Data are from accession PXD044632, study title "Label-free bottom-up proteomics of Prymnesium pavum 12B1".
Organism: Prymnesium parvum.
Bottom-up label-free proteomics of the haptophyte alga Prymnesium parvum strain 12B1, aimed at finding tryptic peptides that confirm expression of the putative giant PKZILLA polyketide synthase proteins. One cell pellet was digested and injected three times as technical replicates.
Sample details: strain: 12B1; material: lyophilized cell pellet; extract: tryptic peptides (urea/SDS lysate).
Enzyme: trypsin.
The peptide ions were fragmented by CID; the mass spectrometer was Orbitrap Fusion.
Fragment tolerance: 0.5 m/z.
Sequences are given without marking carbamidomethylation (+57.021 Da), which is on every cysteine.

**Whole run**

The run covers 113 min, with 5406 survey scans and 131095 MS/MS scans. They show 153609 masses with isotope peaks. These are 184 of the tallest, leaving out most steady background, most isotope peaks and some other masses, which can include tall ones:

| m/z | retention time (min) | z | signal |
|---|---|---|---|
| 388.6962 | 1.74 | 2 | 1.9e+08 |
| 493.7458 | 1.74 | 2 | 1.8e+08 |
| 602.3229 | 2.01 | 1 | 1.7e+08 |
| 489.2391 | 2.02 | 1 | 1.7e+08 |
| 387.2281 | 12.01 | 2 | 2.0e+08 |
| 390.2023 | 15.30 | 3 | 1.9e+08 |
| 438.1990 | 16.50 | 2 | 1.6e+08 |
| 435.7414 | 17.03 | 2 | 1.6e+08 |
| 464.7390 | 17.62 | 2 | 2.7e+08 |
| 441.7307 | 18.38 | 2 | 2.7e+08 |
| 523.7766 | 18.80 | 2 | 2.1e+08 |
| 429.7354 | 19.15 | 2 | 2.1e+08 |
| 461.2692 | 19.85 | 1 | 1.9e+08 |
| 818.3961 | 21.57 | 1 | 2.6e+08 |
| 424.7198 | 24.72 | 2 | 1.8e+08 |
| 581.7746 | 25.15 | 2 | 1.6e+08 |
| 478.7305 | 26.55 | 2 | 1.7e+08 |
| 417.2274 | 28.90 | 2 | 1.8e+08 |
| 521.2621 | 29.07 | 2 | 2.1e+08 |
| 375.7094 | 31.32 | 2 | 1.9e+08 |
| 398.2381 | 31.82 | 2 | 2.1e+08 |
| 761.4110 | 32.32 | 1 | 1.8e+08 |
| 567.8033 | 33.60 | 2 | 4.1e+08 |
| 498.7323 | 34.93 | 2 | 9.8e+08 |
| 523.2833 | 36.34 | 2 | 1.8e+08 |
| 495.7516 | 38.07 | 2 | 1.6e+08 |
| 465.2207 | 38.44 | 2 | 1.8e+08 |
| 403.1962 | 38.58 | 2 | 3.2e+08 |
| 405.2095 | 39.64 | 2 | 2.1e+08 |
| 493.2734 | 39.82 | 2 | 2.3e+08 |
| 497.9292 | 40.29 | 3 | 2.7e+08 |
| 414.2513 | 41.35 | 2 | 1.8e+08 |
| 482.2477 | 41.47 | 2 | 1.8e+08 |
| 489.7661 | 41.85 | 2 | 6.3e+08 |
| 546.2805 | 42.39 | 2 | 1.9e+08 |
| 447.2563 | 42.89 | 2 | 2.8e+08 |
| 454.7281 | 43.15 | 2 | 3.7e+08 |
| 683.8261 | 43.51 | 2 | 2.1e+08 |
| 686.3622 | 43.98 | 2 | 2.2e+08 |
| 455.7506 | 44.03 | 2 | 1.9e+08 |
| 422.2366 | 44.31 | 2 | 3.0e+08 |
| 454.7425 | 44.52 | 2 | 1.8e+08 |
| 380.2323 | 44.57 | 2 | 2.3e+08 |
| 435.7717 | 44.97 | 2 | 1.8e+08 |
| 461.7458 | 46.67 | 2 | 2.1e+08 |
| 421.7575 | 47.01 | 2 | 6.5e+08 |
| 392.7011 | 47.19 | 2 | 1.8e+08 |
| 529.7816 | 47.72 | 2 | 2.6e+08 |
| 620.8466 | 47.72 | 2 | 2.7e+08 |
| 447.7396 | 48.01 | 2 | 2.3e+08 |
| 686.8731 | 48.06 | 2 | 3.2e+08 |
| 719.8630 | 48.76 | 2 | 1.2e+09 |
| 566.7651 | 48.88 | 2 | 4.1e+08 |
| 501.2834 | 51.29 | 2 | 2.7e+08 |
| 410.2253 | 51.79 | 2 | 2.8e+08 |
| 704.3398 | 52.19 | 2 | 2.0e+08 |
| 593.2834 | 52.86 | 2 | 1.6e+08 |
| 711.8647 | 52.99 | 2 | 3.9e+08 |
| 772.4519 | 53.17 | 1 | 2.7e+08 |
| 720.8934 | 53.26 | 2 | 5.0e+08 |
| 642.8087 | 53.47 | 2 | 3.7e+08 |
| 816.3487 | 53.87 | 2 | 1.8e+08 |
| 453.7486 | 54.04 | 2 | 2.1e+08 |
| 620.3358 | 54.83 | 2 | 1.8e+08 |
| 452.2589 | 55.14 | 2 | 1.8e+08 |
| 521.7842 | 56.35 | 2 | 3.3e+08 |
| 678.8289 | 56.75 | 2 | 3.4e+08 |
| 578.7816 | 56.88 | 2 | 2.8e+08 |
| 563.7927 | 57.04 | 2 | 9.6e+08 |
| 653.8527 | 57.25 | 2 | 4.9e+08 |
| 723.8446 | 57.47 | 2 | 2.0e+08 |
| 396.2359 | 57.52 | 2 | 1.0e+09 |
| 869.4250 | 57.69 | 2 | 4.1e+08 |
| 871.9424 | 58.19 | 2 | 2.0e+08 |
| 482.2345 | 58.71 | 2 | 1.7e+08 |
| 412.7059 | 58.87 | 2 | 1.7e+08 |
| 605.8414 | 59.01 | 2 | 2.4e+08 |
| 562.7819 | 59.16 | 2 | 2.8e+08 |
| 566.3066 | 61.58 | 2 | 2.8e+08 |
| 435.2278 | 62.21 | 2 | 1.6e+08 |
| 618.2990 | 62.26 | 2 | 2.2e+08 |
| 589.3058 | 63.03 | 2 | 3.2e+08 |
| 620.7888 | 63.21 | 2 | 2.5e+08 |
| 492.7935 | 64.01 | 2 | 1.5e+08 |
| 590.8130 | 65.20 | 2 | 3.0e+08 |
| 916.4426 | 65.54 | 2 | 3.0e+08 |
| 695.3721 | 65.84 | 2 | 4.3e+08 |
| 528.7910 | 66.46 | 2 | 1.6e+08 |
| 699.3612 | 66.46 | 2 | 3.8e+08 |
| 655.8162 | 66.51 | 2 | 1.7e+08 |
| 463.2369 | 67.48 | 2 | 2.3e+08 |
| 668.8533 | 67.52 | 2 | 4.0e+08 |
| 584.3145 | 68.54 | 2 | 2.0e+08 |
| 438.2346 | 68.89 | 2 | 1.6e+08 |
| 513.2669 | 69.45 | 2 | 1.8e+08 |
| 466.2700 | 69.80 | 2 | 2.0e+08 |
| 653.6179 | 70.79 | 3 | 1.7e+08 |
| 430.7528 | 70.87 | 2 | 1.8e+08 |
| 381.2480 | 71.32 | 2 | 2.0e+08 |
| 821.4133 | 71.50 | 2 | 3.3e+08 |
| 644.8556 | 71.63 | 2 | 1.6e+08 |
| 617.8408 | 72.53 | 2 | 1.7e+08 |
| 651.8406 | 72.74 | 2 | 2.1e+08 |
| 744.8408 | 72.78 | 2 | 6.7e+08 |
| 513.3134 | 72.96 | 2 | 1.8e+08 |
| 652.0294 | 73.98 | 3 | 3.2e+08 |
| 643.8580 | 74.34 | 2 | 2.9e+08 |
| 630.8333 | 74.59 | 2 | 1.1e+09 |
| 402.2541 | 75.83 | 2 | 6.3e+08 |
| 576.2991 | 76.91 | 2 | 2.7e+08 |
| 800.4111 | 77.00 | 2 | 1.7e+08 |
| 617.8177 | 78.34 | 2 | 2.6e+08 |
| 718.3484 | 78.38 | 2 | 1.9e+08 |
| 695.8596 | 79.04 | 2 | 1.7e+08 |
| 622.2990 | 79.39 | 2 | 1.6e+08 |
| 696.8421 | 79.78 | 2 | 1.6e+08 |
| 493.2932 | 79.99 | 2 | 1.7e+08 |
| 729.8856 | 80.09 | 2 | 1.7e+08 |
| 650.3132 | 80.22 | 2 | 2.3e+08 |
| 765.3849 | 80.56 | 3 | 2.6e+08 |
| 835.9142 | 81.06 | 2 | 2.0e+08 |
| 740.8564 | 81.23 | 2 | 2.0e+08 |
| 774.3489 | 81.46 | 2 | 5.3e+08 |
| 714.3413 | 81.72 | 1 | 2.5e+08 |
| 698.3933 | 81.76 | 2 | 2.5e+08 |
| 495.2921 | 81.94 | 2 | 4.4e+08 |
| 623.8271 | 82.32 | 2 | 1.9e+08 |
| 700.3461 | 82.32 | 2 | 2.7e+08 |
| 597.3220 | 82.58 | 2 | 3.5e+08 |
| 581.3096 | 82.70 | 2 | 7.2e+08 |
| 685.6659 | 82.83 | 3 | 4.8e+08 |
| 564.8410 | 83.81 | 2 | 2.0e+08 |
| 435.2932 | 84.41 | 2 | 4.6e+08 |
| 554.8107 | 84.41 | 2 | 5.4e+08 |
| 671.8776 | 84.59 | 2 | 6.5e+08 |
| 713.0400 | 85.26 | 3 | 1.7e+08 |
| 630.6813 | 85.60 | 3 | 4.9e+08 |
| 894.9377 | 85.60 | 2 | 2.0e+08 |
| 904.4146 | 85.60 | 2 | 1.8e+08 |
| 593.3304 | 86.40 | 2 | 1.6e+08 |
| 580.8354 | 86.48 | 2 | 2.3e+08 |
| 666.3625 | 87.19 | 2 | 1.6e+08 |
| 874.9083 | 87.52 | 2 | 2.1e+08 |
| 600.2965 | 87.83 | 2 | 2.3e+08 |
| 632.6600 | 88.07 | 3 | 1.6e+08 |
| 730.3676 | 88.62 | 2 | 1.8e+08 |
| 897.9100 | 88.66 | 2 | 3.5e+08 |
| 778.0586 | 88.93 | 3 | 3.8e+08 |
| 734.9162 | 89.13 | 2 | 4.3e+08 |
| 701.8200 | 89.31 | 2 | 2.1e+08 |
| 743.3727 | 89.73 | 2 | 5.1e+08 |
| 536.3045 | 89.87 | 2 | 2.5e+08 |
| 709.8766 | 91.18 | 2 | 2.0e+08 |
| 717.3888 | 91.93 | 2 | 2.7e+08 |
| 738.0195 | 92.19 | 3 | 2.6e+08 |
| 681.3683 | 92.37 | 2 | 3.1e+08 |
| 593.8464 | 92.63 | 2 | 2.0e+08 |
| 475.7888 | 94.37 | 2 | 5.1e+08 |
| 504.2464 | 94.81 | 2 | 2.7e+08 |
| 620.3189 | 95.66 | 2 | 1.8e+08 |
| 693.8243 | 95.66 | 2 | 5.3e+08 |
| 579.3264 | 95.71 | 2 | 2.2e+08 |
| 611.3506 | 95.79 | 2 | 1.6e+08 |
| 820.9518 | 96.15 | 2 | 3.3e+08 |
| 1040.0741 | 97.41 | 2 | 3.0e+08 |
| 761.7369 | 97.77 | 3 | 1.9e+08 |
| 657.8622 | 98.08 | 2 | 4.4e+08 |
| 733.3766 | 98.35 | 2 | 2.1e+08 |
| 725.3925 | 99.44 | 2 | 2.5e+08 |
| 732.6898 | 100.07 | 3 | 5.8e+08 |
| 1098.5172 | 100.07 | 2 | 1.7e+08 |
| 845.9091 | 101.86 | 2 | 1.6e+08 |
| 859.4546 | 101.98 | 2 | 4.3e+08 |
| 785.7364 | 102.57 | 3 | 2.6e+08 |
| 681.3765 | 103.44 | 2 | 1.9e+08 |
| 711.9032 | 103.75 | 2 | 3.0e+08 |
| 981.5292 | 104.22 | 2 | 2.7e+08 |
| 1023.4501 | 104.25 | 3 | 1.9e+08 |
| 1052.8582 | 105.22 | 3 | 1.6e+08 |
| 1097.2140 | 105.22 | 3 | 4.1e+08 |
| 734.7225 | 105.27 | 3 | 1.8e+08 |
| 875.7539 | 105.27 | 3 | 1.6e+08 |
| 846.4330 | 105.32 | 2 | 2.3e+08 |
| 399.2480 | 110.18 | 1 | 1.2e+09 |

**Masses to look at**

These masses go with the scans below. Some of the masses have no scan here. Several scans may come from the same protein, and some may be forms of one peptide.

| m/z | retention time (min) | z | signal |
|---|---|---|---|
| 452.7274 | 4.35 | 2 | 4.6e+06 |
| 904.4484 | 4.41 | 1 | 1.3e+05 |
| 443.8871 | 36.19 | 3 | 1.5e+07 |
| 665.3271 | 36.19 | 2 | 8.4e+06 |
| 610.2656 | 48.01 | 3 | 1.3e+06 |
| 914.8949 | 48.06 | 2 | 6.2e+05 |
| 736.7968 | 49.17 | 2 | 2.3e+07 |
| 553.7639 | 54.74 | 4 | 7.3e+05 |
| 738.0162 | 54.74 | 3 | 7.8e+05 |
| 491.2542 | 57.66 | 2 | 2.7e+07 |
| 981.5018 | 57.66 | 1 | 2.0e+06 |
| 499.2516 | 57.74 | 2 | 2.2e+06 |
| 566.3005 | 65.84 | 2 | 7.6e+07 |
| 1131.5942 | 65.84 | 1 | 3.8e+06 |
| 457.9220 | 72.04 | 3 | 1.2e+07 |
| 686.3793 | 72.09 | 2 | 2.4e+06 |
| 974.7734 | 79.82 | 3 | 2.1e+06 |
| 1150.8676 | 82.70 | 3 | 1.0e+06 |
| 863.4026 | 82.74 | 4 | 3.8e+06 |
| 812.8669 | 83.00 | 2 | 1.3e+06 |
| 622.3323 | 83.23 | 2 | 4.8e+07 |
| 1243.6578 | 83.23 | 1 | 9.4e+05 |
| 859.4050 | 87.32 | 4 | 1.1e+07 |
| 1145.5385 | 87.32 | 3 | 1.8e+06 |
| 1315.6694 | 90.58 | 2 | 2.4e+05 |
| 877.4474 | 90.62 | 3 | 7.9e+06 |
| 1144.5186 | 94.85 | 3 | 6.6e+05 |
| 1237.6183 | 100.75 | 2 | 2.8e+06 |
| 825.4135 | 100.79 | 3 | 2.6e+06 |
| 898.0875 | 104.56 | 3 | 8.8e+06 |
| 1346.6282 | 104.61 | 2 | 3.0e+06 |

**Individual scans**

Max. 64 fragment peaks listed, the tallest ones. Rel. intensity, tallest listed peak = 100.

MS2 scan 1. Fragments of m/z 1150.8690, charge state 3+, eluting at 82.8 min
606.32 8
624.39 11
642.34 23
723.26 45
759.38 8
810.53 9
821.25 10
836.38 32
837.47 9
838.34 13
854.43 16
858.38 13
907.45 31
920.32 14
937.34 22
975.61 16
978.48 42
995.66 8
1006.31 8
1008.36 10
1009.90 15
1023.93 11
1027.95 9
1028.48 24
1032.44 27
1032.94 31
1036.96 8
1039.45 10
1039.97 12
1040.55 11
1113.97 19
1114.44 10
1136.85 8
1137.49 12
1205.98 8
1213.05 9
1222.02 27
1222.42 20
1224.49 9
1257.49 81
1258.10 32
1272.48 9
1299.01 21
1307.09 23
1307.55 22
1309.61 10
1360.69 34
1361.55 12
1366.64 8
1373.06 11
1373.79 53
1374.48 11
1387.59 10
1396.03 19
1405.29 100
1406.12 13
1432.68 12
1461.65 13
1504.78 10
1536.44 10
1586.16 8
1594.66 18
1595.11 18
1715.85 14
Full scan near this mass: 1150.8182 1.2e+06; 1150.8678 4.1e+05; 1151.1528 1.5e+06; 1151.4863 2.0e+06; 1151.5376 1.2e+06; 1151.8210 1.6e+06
Best candidate: ATLDKLPDWNYDGSSTNQAPGEDSEVIM(ox)KPR
How sure: 0.90
Protein: Glutamine synthetase (AB1Y20_018970, A0AB34JR10)
Peak identities: y6 (759.38); y8 (975.61); y12 (1373.79); y13²⁺ (723.26); y19²⁺ (1009.90); y22²⁺ (1205.98); y23²⁺ (1299.01); y25²⁺ (1405.29); b6 (642.34); b8 (854.43); b9 (1040.55); b12 (1432.68); b19²⁺ (1039.97); b6-H2O (624.39); b8-H2O (836.38); b10-NH3 (1137.49); b26²⁺ or y25-H2O²⁺ (1396.03); y26²⁺ or a13 (1461.65)

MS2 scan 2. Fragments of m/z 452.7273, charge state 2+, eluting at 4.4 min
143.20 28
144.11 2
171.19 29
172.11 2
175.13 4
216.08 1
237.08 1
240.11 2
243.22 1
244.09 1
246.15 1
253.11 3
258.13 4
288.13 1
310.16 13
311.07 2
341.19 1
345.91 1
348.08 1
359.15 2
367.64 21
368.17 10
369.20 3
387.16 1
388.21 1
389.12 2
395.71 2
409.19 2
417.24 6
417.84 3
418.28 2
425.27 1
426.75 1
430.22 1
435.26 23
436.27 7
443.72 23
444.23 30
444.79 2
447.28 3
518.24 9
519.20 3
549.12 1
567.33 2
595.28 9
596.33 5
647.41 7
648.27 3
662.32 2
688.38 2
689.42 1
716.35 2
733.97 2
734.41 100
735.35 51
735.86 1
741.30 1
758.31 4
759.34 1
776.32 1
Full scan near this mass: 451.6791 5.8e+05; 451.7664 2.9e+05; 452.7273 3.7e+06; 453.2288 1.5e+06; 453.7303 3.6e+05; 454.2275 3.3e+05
Best candidate: AVSEAHYK
How sure: 0.99
Protein: Glutamine synthetase (AB1Y20_018970, A0AB34JR10)
Peak identities: y2 (310.16); y3 (447.28); y4 (518.24); y5 (647.41); y6 (734.41); y6²⁺ (367.64); y7²⁺ (417.24); b2 (171.19); b3 (258.13); b6 (595.28); b7 (758.31); a2 (143.20); parent-H2O²⁺ (443.72); y4 isotope (519.20); y5 isotope (648.27); y6 isotope (735.35); b7 isotope (759.34)

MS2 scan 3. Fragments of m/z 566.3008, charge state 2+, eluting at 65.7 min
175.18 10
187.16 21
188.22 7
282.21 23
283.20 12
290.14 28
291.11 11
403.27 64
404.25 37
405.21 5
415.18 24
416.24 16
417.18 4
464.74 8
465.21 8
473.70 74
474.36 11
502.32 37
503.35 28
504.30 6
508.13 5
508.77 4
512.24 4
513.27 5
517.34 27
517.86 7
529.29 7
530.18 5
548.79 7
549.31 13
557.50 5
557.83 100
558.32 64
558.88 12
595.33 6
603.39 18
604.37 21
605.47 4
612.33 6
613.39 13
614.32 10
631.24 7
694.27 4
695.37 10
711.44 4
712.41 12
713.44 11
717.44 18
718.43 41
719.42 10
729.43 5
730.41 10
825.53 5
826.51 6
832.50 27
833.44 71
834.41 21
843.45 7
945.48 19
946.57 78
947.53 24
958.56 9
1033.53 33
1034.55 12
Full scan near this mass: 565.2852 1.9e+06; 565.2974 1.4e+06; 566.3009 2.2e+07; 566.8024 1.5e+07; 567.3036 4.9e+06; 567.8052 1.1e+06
Best candidate: VSLDNTVLDR
How sure: 0.99
Protein: Glutamine synthetase (AB1Y20_018970, A0AB34JR10)
Peak identities: y1 (175.18); y2 (290.14); y3 (403.27); y4 (502.32); y5 (603.39); y6 (717.44); y7 (832.50); y8 (945.48); y8²⁺ (473.70); b2 (187.16); b4 (415.18); b5 (529.29); b7 (729.43); b3-H2O (282.21); b5-NH3 (512.24); b6-H2O (612.33); b6-NH3 (613.39); b7-H2O (711.44); b7-NH3 (712.41); b8-NH3 (825.53); parent-H2O²⁺ (557.50)

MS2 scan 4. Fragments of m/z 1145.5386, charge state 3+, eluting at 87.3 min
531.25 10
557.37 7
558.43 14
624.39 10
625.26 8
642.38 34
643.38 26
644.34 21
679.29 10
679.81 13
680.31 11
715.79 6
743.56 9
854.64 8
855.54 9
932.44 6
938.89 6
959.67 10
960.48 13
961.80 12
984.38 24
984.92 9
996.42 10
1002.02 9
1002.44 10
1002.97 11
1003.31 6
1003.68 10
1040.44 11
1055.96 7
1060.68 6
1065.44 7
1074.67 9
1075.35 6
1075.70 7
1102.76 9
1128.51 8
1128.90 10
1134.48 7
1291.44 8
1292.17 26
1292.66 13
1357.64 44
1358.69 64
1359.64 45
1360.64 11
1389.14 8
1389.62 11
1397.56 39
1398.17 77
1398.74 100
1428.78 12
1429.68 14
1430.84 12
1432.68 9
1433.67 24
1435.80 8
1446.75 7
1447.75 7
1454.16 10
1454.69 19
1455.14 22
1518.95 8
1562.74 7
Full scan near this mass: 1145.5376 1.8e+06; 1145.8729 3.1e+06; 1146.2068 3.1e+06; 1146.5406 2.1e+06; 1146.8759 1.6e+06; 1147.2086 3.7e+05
Against scan 1, this peptide measures about 15.99 Da lighter. Recurring here: scan 1's b6, b9 and b12. Moved by the same mass, divided by the ion's charge: that scan's y6 to 743.56, y8 to 959.67, y12 to 1357.64, y23²⁺ to 1291.44, y25²⁺ to 1397.56.
Best candidate: ATLDKLPDWNYDGSSTNQAPGEDSEVIMKPR
How sure: 0.90
Protein: Glutamine synthetase (AB1Y20_018970, A0AB34JR10)
Peak identities: y4 (531.25); y6 (743.56); y8 (959.67); y9 (1074.67); y12 (1357.64); y12²⁺ (679.29); y13 (1428.78); y19²⁺ (1002.44); y23²⁺ (1291.44); y25²⁺ (1397.56); y26²⁺ (1454.16); b6 (642.38); b9 (1040.44); b12 (1432.68); b6-H2O (624.39)

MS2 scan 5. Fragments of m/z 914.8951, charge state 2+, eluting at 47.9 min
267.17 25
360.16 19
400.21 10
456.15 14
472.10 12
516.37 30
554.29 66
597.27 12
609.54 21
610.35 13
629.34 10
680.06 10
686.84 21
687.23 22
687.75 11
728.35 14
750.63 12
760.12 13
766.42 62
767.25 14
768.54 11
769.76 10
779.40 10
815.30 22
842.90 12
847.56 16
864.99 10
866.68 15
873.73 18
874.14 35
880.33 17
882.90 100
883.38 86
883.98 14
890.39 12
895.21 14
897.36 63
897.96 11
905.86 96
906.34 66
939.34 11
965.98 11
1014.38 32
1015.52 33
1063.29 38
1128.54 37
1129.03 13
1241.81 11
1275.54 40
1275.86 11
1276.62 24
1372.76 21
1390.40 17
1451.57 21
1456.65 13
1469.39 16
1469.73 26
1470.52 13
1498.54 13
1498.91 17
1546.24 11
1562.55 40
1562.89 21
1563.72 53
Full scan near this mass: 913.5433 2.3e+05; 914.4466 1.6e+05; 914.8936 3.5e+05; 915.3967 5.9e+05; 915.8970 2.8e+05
Best candidate: HETADM(ox)NTFSYGVANR
How sure: 0.99
Protein: Glutamine synthetase (AB1Y20_018970, A0AB34JR10)
Peak identities: y3 (360.16); y5 (516.37); y7 (766.42); y9 (1014.38); y10 (1128.54); y11 (1275.54); y12 (1390.40); y14 (1562.55); b2 (267.17); b5 (554.29); b7 (815.30); b9 (1063.29); b13 (1469.73); b13-H2O (1451.57); parent-H2O²⁺ (905.86); y7 isotope (767.25)

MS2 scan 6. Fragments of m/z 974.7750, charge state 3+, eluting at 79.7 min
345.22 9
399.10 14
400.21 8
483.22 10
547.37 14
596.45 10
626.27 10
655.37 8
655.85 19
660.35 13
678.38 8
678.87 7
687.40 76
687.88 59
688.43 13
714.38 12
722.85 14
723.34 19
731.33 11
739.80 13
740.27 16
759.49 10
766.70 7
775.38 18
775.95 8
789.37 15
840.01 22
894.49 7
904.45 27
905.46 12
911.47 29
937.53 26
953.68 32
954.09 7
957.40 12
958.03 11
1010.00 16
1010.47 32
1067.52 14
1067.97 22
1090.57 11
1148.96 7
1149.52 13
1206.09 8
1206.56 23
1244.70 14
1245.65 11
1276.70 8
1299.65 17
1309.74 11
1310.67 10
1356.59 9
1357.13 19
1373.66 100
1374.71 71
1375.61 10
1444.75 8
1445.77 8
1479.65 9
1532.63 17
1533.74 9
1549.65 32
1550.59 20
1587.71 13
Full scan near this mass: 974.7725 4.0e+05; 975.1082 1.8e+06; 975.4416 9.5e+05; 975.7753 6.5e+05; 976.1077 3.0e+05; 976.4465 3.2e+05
Relative to scan 1, the neutral mass is about 528.28 Da lighter. Recurring here: that scan's y6, y12, y13²⁺ and y22²⁺. Moved by the same mass, divided by the ion's charge: that scan's b12 to 904.45 (b7 here), b19²⁺ to 775.38 (b14²⁺ here).
Best candidate: LPDWNYDGSSTNQAPGEDSEVIM(ox)KPR
How sure: 0.99
Protein: Glutamine synthetase (AB1Y20_018970, A0AB34JR10)
Peak identities: y4 (547.37); y5 (660.35); y6 (759.49); y9 (1090.57); y11 (1276.70); y12 (1373.66); y12²⁺ (687.40); y13 (1444.75); y13²⁺ (723.34); y16²⁺ (894.49); y19²⁺ (1010.47); y20²⁺ (1067.97); y21²⁺ (1149.52); y22²⁺ (1206.09); y24²⁺ (1356.59); b5 (626.27); b6 (789.37); b7 (904.45); b13²⁺ (739.80); b14 (1549.65); b14²⁺ (775.38); b14-NH3 (1532.63); b7 isotope (905.46); y13 isotope (1445.77); b14-NH3 isotope (1533.74); b14 isotope (1550.59)

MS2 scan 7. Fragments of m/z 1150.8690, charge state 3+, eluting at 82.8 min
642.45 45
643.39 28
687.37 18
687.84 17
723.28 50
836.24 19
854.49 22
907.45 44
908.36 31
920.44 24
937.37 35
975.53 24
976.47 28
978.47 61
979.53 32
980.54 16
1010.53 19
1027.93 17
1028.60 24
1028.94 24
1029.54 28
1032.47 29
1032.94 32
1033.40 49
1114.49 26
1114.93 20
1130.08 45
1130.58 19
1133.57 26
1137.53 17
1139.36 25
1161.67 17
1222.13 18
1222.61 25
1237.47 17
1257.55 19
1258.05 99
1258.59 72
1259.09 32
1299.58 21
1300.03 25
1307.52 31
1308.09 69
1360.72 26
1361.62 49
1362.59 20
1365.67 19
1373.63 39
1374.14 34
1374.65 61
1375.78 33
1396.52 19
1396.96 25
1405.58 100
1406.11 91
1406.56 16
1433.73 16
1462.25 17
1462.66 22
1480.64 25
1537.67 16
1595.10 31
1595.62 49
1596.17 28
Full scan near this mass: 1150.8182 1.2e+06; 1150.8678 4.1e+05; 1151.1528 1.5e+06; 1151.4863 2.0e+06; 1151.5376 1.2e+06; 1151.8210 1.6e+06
The same precursor as scan 1 and at about the same time. Shared peaks include scan 1's b6, b8, y8, y12 and y25²⁺.
Best candidate: ATLDKLPDWNYDGSSTNQAPGEDSEVIM(ox)KPR
How sure: 0.60
Protein: Glutamine synthetase (AB1Y20_018970, A0AB34JR10), if the peptide is right
Peak identities: y8 (975.53); y12 (1373.63); y12²⁺ (687.37); y25²⁺ (1405.58); y25³⁺ (937.37); b6 (642.45); b8 (854.49); b10-NH3 (1137.53); y23²⁺ or b11-H2O (1299.58)

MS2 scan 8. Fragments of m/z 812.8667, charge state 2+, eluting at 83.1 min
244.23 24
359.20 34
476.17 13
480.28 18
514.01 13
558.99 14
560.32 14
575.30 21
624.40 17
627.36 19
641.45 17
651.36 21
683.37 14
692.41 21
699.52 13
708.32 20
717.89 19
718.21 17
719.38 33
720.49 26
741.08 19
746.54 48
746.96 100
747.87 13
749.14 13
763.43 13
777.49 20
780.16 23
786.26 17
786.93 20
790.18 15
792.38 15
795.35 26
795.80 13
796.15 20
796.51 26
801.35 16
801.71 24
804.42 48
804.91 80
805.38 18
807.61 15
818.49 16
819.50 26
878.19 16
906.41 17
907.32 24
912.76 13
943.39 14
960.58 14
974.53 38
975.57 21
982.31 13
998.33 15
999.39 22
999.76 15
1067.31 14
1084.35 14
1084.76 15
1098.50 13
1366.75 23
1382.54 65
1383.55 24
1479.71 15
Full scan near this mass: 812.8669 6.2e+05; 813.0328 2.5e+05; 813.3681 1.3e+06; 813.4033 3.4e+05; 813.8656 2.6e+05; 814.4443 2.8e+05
Best candidate: VCEDFGVVCSIDPK
How sure: 0.99
Protein: Glutamine synthetase (AB1Y20_018970, A0AB34JR10)
Peak identities: y2 (244.23); y3 (359.20); y6 (719.38); y7 (818.49); y9 (974.53); y12²⁺ (683.37); y13²⁺ (763.43); b5 (651.36); b6 (708.32); b8 (906.41); a4 (476.17); y9 isotope (975.57)

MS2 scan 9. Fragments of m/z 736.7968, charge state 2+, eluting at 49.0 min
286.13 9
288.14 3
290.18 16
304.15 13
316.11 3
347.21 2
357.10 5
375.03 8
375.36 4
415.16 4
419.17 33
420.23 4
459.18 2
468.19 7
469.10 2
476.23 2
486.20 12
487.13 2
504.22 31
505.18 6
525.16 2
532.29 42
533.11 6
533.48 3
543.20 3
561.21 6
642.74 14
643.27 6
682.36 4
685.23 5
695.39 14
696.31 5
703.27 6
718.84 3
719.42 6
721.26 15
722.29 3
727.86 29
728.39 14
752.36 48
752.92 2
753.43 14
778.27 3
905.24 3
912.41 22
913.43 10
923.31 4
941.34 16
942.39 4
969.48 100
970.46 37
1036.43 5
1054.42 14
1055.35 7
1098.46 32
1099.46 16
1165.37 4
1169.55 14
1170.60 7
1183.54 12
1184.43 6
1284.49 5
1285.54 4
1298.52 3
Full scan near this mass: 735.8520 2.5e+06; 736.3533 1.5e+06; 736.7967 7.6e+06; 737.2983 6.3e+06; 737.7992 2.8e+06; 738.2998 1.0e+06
Best candidate: STDAEGCGYLEDR
How sure: 0.99
Protein: Glutamine synthetase (AB1Y20_018970, A0AB34JR10)
Peak identities: y2 (290.18); y3 (419.17); y4 (532.29); y5 (695.39); y6 (752.36); y7 (912.41); y8 (969.48); y9 (1098.46); y10 (1169.55); y11 (1284.49); y11²⁺ (642.74); b3 (304.15); b4 (375.03); b5 (504.22); b6 (561.21); b7 (721.26); b8 (778.27); b9 (941.34); b10 (1054.42); b11 (1183.54); b12 (1298.52); b3-H2O (286.13); b4-H2O (357.10); b5-H2O (486.20); b6-H2O (543.20); b7-H2O (703.27); b9-H2O (923.31); b10-H2O (1036.43); b11-H2O (1165.37); a4 (347.21); a5 (476.23); parent-H2O²⁺ (727.86); y3 isotope (420.23); b5-H2O isotope (487.13); b5 isotope (505.18); y4 isotope (533.11); y5 isotope (696.31); b7 isotope (722.29); y7 isotope (913.43); b9 isotope (942.39); y8 isotope (970.46); b10 isotope (1055.35); y9 isotope (1099.46); y10 isotope (1170.60); b11 isotope (1184.43); y11 isotope (1285.54)

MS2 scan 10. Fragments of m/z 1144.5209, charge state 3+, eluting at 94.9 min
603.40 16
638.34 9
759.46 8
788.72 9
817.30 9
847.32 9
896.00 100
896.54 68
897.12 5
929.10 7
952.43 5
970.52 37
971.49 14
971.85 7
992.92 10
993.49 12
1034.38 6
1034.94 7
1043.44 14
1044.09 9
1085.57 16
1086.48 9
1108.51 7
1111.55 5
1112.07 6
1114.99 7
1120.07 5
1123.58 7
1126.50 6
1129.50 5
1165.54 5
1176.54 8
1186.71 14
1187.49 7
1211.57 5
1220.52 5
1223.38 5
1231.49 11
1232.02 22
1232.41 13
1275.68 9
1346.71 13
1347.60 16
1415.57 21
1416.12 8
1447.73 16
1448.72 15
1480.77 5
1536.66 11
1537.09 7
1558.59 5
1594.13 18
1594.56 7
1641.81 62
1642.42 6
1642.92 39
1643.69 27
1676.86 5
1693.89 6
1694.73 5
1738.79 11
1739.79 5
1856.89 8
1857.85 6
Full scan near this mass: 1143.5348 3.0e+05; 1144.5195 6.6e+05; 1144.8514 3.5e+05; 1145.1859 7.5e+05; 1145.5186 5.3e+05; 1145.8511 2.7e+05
Best candidate: RPSSNCDPYVVTSMVYQTCTDPNGVELDVK
How sure: 0.99
Protein: Glutamine synthetase (AB1Y20_018970, A0AB34JR10)
Peak identities: y5 (603.40); y7 (759.46); y9 (970.52); y10 (1085.57); y11 (1186.71); y12 (1346.71); y13 (1447.73); y14²⁺ (788.72); y15 (1738.79); b7 (817.30); b10 (1176.54); b11 (1275.68); b11²⁺ (638.34); b15 (1693.89); b15²⁺ (847.32); b16 (1856.89); b16²⁺ (929.10); b17²⁺ (992.92); b18²⁺ (1043.44); b19²⁺ (1123.58); b21²⁺ (1232.02); b25²⁺ (1415.57); b27²⁺ (1536.66); b28²⁺ (1594.13); b8-H2O (896.54); b15-NH3 (1676.86); y9 isotope (971.49); y10 isotope (1086.48); y13 isotope (1448.72); b15 isotope (1694.73); y15 isotope (1739.79); b16 isotope (1857.85)

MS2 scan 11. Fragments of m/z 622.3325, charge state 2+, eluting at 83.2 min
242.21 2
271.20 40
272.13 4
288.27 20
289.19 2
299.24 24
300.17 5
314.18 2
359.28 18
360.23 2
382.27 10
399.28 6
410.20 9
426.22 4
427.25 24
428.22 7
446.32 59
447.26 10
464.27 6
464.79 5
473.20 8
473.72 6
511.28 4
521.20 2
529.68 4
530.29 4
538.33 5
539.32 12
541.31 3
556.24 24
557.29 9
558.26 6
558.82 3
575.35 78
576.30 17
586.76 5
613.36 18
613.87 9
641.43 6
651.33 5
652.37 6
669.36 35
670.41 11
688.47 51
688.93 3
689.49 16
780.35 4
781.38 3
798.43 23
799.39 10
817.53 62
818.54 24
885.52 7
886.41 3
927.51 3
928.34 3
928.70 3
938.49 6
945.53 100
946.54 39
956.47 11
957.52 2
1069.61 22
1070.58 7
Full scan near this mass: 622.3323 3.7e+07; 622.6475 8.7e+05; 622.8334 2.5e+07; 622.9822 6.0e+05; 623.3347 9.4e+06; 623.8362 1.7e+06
Best candidate: AGGIQEIESAIR
How sure: 0.99
Protein: Glutamine synthetase (AB1Y20_018970, A0AB34JR10)
Peak identities: y2 (288.27); y3 (359.28); y4 (446.32); y5 (575.35); y6 (688.47); y7 (817.53); y8 (945.53); b4 (299.24); b5 (427.25); b6 (556.24); b7 (669.36); b8 (798.43); b9 (885.52); b10 (956.47); b11 (1069.61); y8-H2O (927.51); b5-NH3 (410.20); b6-H2O (538.33); b6-NH3 (539.32); b7-H2O (651.33); b7-NH3 (652.37); b8-H2O (780.35); b10-H2O (938.49); a5 (399.28); a7 (641.43); a4 or y2-NH3 (271.20); parent-H2O²⁺ (613.36); y3 isotope (360.23); y4 isotope (447.26); b6 isotope (557.29); y5 isotope (576.30); b8 isotope (799.39); y7 isotope (818.54); b9 isotope (886.41); y8 isotope (946.54); b10 isotope (957.52); b11 isotope (1070.58)

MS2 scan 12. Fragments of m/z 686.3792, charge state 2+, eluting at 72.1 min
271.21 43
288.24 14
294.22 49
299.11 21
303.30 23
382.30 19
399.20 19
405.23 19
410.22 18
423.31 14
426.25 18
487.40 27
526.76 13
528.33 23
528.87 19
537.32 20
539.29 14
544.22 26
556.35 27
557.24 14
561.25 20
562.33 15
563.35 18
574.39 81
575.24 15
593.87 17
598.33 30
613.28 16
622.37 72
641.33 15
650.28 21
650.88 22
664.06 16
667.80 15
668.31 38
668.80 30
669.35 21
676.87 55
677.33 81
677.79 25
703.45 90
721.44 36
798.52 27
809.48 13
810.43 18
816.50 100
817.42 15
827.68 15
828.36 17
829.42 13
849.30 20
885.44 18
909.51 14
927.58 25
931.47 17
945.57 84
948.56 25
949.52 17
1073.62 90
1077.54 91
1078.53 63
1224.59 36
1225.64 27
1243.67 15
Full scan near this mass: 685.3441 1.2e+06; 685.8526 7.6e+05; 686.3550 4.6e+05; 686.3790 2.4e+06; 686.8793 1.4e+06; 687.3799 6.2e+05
Relative to scan 11, this peptide measures about 128.09 Da heavier. Recurring here: that scan's b4, b6 and b9. Moved by the same mass: scan 11's y3 to 487.40 (y4 here), y4 to 574.39 (y5 here), y5 to 703.45 (y6 here), y6 to 816.50 (y7 here), y7 to 945.57 (y8 here).
Best candidate: AGGIQEIESAIRK
How sure: 0.99
Protein: Glutamine synthetase (AB1Y20_018970, A0AB34JR10)
Peak identities: y2 (303.30); y4 (487.40); y5 (574.39); y6 (703.45); y7 (816.50); y8 (945.57); y9 (1073.62); y9²⁺ (537.32); y10²⁺ (593.87); y11 (1243.67); y11²⁺ (622.37); y12²⁺ (650.88); b4 (299.11); b6 (556.35); b9 (885.44); y8-H2O (927.58); b5-NH3 (410.22); b6-NH3 (539.29); a4 (271.21); a6 or y9-H2O²⁺ (528.33); b8 or y7-H2O (798.52); parent-H2O²⁺ (677.33); y5 isotope (575.24); y7 isotope (817.42)

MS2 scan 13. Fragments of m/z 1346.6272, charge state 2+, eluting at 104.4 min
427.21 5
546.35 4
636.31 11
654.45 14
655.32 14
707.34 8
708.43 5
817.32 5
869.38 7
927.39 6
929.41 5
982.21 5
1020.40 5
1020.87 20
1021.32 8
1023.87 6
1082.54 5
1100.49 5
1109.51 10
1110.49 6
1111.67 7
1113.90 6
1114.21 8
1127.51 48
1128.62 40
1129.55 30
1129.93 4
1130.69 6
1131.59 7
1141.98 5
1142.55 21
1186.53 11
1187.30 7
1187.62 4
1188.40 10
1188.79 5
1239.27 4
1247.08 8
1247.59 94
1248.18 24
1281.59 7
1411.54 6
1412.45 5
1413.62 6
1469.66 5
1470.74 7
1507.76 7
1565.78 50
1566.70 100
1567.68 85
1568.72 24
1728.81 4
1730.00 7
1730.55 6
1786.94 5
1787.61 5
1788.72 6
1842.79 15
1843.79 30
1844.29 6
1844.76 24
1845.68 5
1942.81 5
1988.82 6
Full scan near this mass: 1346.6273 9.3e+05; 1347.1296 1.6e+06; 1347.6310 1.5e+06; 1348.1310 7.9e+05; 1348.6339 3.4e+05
Best candidate: VTPLGWPVGGYPGPQGPYYCGAGADR
How sure: 0.90
Protein: Glutamine synthetase (AB1Y20_018970, A0AB34JR10)
Peak identities: y6 (546.35); y8 (869.38); y10 (1129.55); y11 (1186.53); y13 (1411.54); y15 (1565.78); y16 (1728.81); y18 (1842.79); b6 (654.45); b11 (1127.51); b13 (1281.59); b6-H2O (636.31); b11-H2O (1109.51); b11-H2O isotope (1110.49); b11 isotope (1128.62); y13 isotope (1412.45)

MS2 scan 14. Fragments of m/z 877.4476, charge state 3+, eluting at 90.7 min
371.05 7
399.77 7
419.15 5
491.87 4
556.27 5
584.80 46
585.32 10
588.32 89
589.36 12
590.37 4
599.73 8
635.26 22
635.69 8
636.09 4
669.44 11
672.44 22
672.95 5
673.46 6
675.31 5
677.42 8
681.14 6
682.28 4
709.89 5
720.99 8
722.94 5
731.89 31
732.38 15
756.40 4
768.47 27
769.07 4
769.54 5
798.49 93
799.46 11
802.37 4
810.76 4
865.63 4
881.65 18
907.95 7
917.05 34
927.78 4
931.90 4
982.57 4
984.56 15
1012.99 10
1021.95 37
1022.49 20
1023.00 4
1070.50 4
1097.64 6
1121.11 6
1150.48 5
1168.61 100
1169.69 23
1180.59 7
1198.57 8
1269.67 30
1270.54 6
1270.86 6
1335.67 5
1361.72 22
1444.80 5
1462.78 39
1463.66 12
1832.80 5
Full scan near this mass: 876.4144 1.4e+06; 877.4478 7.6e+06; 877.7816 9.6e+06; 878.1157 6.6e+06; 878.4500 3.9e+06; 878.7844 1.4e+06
Best candidate: RGDNILVLTDTYTPSGEPLPTNTR
How sure: 0.99
Protein: Glutamine synthetase (AB1Y20_018970, A0AB34JR10)
Peak identities: y5 (588.32); y7 (798.49); y7²⁺ (399.77); y9 (984.56); y11 (1168.61); y11²⁺ (584.80); y12 (1269.67); y12²⁺ (635.26); y17²⁺ (931.90); b5 (556.27); b6 (669.44); b7 (768.47); b8 (881.65); b9 (982.57); b9²⁺ (491.87); b10 (1097.64); b11 (1198.57); b12 (1361.72); b13 (1462.78); b13²⁺ (731.89); b17 (1832.80); b17²⁺ (917.05); b19²⁺ (1021.95); b20²⁺ (1070.50); b21²⁺ (1121.11); b11-H2O (1180.59); b12-H2O²⁺ (672.44); b13-H2O (1444.80); b13-H2O²⁺ (722.94); b17-H2O²⁺ (907.95); b19-H2O²⁺ (1012.99); y5 isotope (589.36); y7 isotope (799.46); y11 isotope (1169.69); y12 isotope (1270.54); b13 isotope (1463.66)

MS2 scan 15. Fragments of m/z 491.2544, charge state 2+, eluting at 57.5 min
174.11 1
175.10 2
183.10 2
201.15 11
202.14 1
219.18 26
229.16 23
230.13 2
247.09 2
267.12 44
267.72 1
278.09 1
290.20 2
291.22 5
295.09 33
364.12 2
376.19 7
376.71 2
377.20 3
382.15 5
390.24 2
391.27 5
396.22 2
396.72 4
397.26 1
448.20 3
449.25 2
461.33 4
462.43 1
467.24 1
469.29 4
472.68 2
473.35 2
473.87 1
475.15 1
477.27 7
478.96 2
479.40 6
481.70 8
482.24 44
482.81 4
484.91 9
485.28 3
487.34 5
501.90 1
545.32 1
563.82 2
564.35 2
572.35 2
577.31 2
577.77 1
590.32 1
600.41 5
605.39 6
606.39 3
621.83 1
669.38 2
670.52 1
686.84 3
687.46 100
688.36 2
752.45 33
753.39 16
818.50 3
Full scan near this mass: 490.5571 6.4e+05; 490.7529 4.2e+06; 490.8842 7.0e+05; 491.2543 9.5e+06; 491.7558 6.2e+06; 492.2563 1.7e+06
Best candidate: YMSLPVSGK
How sure: 0.99
Protein: Glutamine synthetase (AB1Y20_018970, A0AB34JR10)
Peak identities: y3 (291.22); y5 (487.34); y6 (600.41); y7 (687.46); y8 (818.50); b2 (295.09); b3 (382.15); y5-H2O (469.29); y7-H2O (669.38); b3-H2O (364.12); b4-H2O (477.27); a2 (267.12); a5 (564.35); parent-H2O²⁺ (482.24); y7-H2O isotope (670.52); y7 isotope (688.36)

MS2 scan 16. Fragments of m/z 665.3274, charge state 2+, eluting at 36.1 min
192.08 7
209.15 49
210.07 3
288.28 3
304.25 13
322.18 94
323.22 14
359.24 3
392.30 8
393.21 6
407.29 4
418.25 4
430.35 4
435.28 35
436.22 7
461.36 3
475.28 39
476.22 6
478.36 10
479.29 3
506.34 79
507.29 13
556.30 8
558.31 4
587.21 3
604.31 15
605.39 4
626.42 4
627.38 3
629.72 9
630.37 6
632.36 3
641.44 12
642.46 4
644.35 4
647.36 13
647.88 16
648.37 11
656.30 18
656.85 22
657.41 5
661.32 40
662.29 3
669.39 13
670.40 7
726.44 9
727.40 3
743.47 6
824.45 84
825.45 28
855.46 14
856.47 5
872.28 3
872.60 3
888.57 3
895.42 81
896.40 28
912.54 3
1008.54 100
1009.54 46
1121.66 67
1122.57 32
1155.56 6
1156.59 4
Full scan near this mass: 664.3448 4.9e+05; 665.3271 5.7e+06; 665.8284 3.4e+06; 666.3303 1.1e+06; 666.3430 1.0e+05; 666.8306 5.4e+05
Best candidate: AHILAYGEGNER
How sure: 0.99
Protein: Glutamine synthetase (AB1Y20_018970, A0AB34JR10)
Peak identities: y3 (418.25); y4 (475.28); y5 (604.31); y6 (661.32); y7 (824.45); y8 (895.42); y9 (1008.54); y10 (1121.66); y11²⁺ (629.72); b2 (209.15); b3 (322.18); b4 (435.28); b5 (506.34); b6 (669.39); b7 (726.44); b8 (855.46); b9 (912.54); b11 (1155.56); y5-NH3 (587.21); y6-NH3 (644.35); b2-NH3 (192.08); a4 (407.29); a5 (478.36); a6 (641.44); b3-H2O or y2 (304.25); parent-H2O²⁺ (656.30); b4 isotope (436.22); y4 isotope (476.22); b5 isotope (507.29); y5 isotope (605.39); y6 isotope (662.29); b6 isotope (670.40); b7 isotope (727.40); y7 isotope (825.45); b8 isotope (856.47); y8 isotope (896.40); y9 isotope (1009.54); y10 isotope (1122.57); b11 isotope (1156.59)

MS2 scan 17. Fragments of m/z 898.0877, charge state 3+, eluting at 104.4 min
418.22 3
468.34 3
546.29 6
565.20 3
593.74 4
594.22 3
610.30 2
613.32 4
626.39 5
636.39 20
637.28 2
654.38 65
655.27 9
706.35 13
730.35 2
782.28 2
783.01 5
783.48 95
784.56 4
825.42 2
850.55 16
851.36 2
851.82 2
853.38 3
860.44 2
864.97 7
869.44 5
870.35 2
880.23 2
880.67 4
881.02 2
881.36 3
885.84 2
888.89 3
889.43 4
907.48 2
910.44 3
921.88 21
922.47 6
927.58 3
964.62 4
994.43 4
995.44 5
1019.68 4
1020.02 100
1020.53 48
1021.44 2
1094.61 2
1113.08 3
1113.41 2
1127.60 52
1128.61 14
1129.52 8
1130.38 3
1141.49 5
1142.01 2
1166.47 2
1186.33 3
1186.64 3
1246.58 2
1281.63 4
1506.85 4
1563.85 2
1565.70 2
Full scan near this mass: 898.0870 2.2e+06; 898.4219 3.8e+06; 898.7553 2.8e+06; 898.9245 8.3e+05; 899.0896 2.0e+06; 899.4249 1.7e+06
The same neutral mass as scan 13, in a different charge state and at about the same time. Recurring here: scan 13's b6, b11, b13, y6, y8, y10, y11 and y15.
Best candidate: VTPLGWPVGGYPGPQGPYYCGAGADR
How sure: 0.99
Protein: Glutamine synthetase (AB1Y20_018970, A0AB34JR10)
Peak identities: y4 (418.22); y6 (546.29); y7 (706.35); y8 (869.44); y10 (1129.52); y11 (1186.64); y11²⁺ (593.74); y15 (1565.70); y15²⁺ (783.48); y16²⁺ (864.97); y18²⁺ (921.88); y20²⁺ (1020.02); y21²⁺ (1113.08); y22²⁺ (1141.49); y24²⁺ (1246.58); b5 (468.34); b6 (654.38); b8 (850.55); b9 (907.48); b10 (964.62); b11 (1127.60); b13 (1281.63); b15 (1506.85); b16 (1563.85); b6-H2O (636.39); a6 (626.39); b6-H2O isotope (637.28); b6 isotope (655.27); y8 isotope (870.35); b11 isotope (1128.61); y10 isotope (1130.38)

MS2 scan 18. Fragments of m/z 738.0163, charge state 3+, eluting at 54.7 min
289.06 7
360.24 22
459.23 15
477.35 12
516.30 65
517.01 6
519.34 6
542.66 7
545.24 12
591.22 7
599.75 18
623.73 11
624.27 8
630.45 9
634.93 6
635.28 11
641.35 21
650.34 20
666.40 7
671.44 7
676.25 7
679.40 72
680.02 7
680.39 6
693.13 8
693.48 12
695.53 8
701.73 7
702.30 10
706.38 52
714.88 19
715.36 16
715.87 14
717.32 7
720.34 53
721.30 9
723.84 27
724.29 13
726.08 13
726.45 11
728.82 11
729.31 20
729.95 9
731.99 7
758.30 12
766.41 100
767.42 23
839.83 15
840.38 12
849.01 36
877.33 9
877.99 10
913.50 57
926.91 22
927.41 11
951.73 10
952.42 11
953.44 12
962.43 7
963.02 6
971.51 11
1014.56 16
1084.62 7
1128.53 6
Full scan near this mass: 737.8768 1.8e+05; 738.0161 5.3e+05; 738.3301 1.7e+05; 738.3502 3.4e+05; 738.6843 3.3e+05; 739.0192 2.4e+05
Compared with scan 5, the neutral mass is about 383.25 Da heavier. The peaks in common include that scan's y3, y5, y7, y9 and y10.
Best candidate: LTGKHETADMNTFSYGVANR
How sure: 0.99
Protein: Glutamine synthetase (AB1Y20_018970, A0AB34JR10)
Peak identities: y2 (289.06); y3 (360.24); y4 (459.23); y5 (516.30); y6 (679.40); y7 (766.41); y8 (913.50); y9 (1014.56); y10 (1128.53); y11²⁺ (630.45); b6 (666.40); b9²⁺ (477.35); b10 (1084.62); b10²⁺ (542.66); b11²⁺ (599.75); b12²⁺ (650.34); b15²⁺ (849.01); b16²⁺ (877.33); b17²⁺ (926.91); b5-H2O (519.34); b9 or b18-H2O²⁺ (953.44); parent-H2O³⁺ (731.99)

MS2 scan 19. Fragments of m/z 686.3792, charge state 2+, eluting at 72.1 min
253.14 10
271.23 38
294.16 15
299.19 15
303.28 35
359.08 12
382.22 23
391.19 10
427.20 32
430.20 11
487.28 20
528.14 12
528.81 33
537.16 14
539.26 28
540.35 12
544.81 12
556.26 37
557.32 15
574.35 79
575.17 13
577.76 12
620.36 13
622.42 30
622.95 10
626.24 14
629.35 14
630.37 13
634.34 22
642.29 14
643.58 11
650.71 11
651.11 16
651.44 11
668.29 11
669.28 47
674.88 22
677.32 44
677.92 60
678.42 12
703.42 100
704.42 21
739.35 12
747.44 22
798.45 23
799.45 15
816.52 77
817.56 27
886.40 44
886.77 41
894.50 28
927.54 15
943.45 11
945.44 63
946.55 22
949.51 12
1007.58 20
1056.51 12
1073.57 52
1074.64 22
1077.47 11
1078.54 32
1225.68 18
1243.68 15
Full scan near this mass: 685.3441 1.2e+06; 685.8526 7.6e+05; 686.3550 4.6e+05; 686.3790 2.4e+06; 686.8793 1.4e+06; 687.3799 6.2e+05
Same precursor as scan 12 and at about the same time. Recurring here: that scan's y5, y6, y7, y8, y9, y11, y11²⁺ and y12²⁺.
Best candidate: AGGIQEIESAIRK
How sure: 0.99
Protein: Glutamine synthetase (AB1Y20_018970, A0AB34JR10)
Peak identities: y2 (303.28); y4 (487.28); y5 (574.35); y6 (703.42); y7 (816.52); y8 (945.44); y9 (1073.57); y11 (1243.68); y11²⁺ (622.42); y12²⁺ (651.11); b4 (299.19); b5 (427.20); b6 (556.26); b7 (669.28); b12 (1225.68); y8-H2O (927.54); y9-NH3 (1056.51); b6-NH3 (539.26); b8 or y7-H2O (798.45); parent-H2O²⁺ (677.32); b6-NH3 isotope (540.35); y5 isotope (575.17); y6 isotope (704.42); y7 isotope (817.56); y8 isotope (946.55); y9 isotope (1074.64)

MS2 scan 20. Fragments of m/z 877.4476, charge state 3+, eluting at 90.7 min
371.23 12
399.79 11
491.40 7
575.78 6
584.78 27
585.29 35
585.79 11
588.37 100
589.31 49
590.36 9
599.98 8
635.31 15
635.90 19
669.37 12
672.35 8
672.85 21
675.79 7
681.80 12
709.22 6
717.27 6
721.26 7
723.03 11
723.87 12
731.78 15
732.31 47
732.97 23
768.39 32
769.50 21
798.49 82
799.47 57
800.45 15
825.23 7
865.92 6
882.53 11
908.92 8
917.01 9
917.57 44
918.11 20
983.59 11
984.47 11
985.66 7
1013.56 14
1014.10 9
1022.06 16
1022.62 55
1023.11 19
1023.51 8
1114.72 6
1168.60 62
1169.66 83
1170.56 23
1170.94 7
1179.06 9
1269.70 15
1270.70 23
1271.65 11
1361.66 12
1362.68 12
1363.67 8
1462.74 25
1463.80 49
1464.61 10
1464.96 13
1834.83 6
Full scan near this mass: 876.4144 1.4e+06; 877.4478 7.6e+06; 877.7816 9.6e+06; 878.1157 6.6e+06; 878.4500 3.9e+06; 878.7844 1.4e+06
Same precursor as scan 14 and at about the same time. Shared peaks include scan 14's y5, y7, y7²⁺, y9, y11, y11²⁺, y12 and y12²⁺.
Best candidate: RGDNILVLTDTYTPSGEPLPTNTR
How sure: 0.90
Protein: Glutamine synthetase (AB1Y20_018970, A0AB34JR10)
Peak identities: y4 (491.40); y5 (588.37); y7 (798.49); y7²⁺ (399.79); y9 (984.47); y11 (1168.60); y11²⁺ (585.29); y12 (1269.70); y12²⁺ (635.31); y13²⁺ (717.27); y15²⁺ (825.23); b6 (669.37); b7 (768.39); b11²⁺ (599.98); b12 (1361.66); b12²⁺ (681.80); b13 (1462.74); b13²⁺ (732.31); b17²⁺ (917.01); b19²⁺ (1022.06); y11-H2O²⁺ (575.78); b12-H2O²⁺ (672.35); b13-H2O²⁺ (723.03); y5 isotope (589.31); y9 isotope (985.66); b12 isotope (1362.68)

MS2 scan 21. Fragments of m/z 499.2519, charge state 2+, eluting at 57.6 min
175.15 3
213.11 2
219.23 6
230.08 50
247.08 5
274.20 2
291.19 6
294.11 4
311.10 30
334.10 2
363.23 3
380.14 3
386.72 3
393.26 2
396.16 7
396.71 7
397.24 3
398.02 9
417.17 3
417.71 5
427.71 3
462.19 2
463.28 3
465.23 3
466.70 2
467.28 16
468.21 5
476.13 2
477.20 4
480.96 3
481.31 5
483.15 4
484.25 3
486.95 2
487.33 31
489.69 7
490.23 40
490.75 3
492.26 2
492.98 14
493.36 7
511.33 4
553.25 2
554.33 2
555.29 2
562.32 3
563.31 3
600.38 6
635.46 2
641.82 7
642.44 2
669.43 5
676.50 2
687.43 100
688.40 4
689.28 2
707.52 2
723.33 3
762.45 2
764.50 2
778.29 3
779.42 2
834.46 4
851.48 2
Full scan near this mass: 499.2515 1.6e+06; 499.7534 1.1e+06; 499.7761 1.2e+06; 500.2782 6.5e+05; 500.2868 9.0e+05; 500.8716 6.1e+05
Against scan 15, this peptide measures about 16.00 Da heavier. The peaks in common include that scan's y3, y5, y6 and y7. Shifted by that mass: that scan's b2 to 311.10, b3 to 398.02, y8 to 834.46.
Best candidate: YM(ox)SLPVSGK
How sure: 0.99
Protein: Glutamine synthetase (AB1Y20_018970, A0AB34JR10)
Peak identities: y3 (291.19); y5 (487.33); y6 (600.38); y7 (687.43); y8 (834.46); b2 (311.10); b3 (398.02); b4 (511.33); b8 (851.48); y3-NH3 (274.20); y7-H2O (669.43); b3-H2O (380.14); parent-H2O²⁺ (490.23); y7 isotope (688.40)

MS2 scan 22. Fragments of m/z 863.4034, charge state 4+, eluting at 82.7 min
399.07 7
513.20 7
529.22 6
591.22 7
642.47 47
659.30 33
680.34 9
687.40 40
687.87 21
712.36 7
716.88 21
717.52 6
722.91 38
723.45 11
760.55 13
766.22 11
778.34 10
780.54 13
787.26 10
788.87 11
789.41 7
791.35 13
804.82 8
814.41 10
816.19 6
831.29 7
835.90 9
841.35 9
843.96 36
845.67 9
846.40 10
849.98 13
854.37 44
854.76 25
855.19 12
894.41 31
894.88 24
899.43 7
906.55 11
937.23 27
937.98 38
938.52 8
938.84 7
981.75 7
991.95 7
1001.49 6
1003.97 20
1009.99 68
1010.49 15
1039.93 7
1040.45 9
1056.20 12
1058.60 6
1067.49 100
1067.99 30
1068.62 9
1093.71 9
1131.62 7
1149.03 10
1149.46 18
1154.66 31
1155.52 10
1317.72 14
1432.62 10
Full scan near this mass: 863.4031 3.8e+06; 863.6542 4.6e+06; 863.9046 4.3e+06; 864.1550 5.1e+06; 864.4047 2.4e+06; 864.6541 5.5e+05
Same neutral mass as scan 1, in a different charge state and at about the same time. The peaks in common include that scan's b6, b12, y13²⁺ and y19²⁺.
Best candidate: ATLDKLPDWNYDGSSTNQAPGEDSEVIM(ox)KPR
How sure: 0.98
Protein: Glutamine synthetase (AB1Y20_018970, A0AB34JR10)
Peak identities: y12²⁺ (687.40); y13²⁺ (722.91); y15²⁺ (843.96); y16²⁺ (894.41); y17²⁺ (937.98); y18²⁺ (981.75); y19²⁺ (1009.99); y20²⁺ (1067.49); y20³⁺ (712.36); y21²⁺ (1149.46); y28³⁺ (1056.20); y29³⁺ (1093.71); b6 (642.47); b10 (1154.66); b11 (1317.72); b11²⁺ (659.30); b12 (1432.62); b12²⁺ (716.88); b14²⁺ (788.87); b18²⁺ (1003.97); y20-H2O²⁺ (1058.60); b10 isotope (1155.52)

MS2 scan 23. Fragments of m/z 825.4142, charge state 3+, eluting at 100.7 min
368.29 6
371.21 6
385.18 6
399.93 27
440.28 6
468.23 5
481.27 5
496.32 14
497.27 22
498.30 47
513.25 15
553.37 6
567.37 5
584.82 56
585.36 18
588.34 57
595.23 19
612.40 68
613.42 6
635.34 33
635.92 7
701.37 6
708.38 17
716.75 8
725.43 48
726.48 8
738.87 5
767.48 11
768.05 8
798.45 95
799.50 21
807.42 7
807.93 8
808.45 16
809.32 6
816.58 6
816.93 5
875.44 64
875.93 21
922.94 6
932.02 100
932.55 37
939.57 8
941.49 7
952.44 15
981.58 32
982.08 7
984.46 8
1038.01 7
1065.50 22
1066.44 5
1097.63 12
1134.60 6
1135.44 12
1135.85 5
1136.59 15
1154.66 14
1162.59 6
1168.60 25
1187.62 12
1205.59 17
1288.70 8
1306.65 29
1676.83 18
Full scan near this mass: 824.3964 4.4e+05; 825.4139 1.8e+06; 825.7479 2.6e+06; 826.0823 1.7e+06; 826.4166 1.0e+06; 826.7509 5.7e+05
Compared with scan 14, the neutral mass is about 156.10 Da lighter. Shared peaks include that scan's y5, y7, y7²⁺, y9, y11, y11²⁺, y12²⁺ and y17²⁺. Shifted by that mass: scan 14's b6 to 513.25 (b5 here), b7 to 612.40 (b6 here), b8 to 725.43 (b7 here), b10 to 941.49 (b9 here), b12 to 1205.59 (b11 here).
Best candidate: GDNILVLTDTYTPSGEPLPTNTR
How sure: 0.99
Protein: Glutamine synthetase (AB1Y20_018970, A0AB34JR10)
Peak identities: y5 (588.34); y6 (701.37); y7 (798.45); y7²⁺ (399.93); y9 (984.46); y11 (1168.60); y11²⁺ (584.82); y12²⁺ (635.34); y13²⁺ (716.75); y14²⁺ (767.48); y16²⁺ (875.44); y17²⁺ (932.02); y18²⁺ (981.58); y19²⁺ (1038.01); b5 (513.25); b6 (612.40); b7 (725.43); b9 (941.49); b11 (1205.59); b12 (1306.65); b16 (1676.83); y17-H2O²⁺ (922.94); b5-NH3 (496.32); b6-NH3 (595.23); b8-H2O (808.45); b11-H2O (1187.62); b12-H2O (1288.70); b6 isotope (613.42); b7 isotope (726.48); y7 isotope (799.50); b8-H2O isotope (809.32)

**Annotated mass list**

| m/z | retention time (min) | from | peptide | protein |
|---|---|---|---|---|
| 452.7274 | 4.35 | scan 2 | AVSEAHYK | Glutamine synthetase (A0AB34JR10) |
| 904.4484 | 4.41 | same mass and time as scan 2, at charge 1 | AVSEAHYK | Glutamine synthetase (A0AB34JR10) |
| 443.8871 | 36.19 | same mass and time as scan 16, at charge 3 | AHILAYGEGNER | Glutamine synthetase (A0AB34JR10) |
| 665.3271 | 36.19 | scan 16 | AHILAYGEGNER | Glutamine synthetase (A0AB34JR10) |
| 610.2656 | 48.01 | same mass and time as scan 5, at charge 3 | HETADM(ox)NTFSYGVANR | Glutamine synthetase (A0AB34JR10) |
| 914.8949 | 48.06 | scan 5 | HETADM(ox)NTFSYGVANR | Glutamine synthetase (A0AB34JR10) |
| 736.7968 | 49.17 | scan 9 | STDAEGCGYLEDR | Glutamine synthetase (A0AB34JR10) |
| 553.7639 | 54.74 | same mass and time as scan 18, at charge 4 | LTGKHETADMNTFSYGVANR | Glutamine synthetase (A0AB34JR10) |
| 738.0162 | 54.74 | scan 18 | LTGKHETADMNTFSYGVANR | Glutamine synthetase (A0AB34JR10) |
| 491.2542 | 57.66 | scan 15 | YMSLPVSGK | Glutamine synthetase (A0AB34JR10) |
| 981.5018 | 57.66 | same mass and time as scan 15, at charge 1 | YMSLPVSGK | Glutamine synthetase (A0AB34JR10) |
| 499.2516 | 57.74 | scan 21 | YM(ox)SLPVSGK | Glutamine synthetase (A0AB34JR10) |
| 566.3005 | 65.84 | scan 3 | VSLDNTVLDR | Glutamine synthetase (A0AB34JR10) |
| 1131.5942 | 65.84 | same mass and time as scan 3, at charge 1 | VSLDNTVLDR | Glutamine synthetase (A0AB34JR10) |
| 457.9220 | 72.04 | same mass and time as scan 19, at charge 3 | AGGIQEIESAIRK | Glutamine synthetase (A0AB34JR10) |
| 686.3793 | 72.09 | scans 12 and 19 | AGGIQEIESAIRK | Glutamine synthetase (A0AB34JR10) |
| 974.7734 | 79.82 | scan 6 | LPDWNYDGSSTNQAPGEDSEVIM(ox)KPR | Glutamine synthetase (A0AB34JR10) |
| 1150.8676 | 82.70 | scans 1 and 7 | ATLDKLPDWNYDGSSTNQAPGEDSEVIM(ox)KPR | Glutamine synthetase (A0AB34JR10) |
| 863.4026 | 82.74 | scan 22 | ATLDKLPDWNYDGSSTNQAPGEDSEVIM(ox)KPR | Glutamine synthetase (A0AB34JR10) |
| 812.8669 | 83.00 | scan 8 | VCEDFGVVCSIDPK | Glutamine synthetase (A0AB34JR10) |
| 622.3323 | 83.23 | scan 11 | AGGIQEIESAIR | Glutamine synthetase (A0AB34JR10) |
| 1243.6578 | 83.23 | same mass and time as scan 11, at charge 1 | AGGIQEIESAIR | Glutamine synthetase (A0AB34JR10) |
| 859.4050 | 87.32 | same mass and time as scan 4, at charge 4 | ATLDKLPDWNYDGSSTNQAPGEDSEVIMKPR | Glutamine synthetase (A0AB34JR10) |
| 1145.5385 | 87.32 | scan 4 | ATLDKLPDWNYDGSSTNQAPGEDSEVIMKPR | Glutamine synthetase (A0AB34JR10) |
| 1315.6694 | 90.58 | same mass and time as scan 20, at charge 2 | RGDNILVLTDTYTPSGEPLPTNTR | Glutamine synthetase (A0AB34JR10) |
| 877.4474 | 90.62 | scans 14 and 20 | RGDNILVLTDTYTPSGEPLPTNTR | Glutamine synthetase (A0AB34JR10) |
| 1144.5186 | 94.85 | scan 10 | RPSSNCDPYVVTSMVYQTCTDPNGVELDVK | Glutamine synthetase (A0AB34JR10) |
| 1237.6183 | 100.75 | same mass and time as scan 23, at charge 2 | GDNILVLTDTYTPSGEPLPTNTR | Glutamine synthetase (A0AB34JR10) |
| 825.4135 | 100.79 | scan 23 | GDNILVLTDTYTPSGEPLPTNTR | Glutamine synthetase (A0AB34JR10) |
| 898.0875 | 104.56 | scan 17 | VTPLGWPVGGYPGPQGPYYCGAGADR | Glutamine synthetase (A0AB34JR10) |
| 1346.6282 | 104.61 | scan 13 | VTPLGWPVGGYPGPQGPYYCGAGADR | Glutamine synthetase (A0AB34JR10) |

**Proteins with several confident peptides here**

- Scans 1, 2, 3, 4, 5, 6, 8, 9, 10, 11, 12, 13, 14, 15, 16, 17, 18, 19, 20, 21, 22 and 23: 16 peptides of Glutamine synthetase (AB1Y20_018970, A0AB34JR10). These scans cover residues 33-51, 77-107, 116-139, 169-194, 199-206, 253-266, 289-301, 308-319, 321-340 and 349-391 of its 398 residues. Scan 7 may belong here too.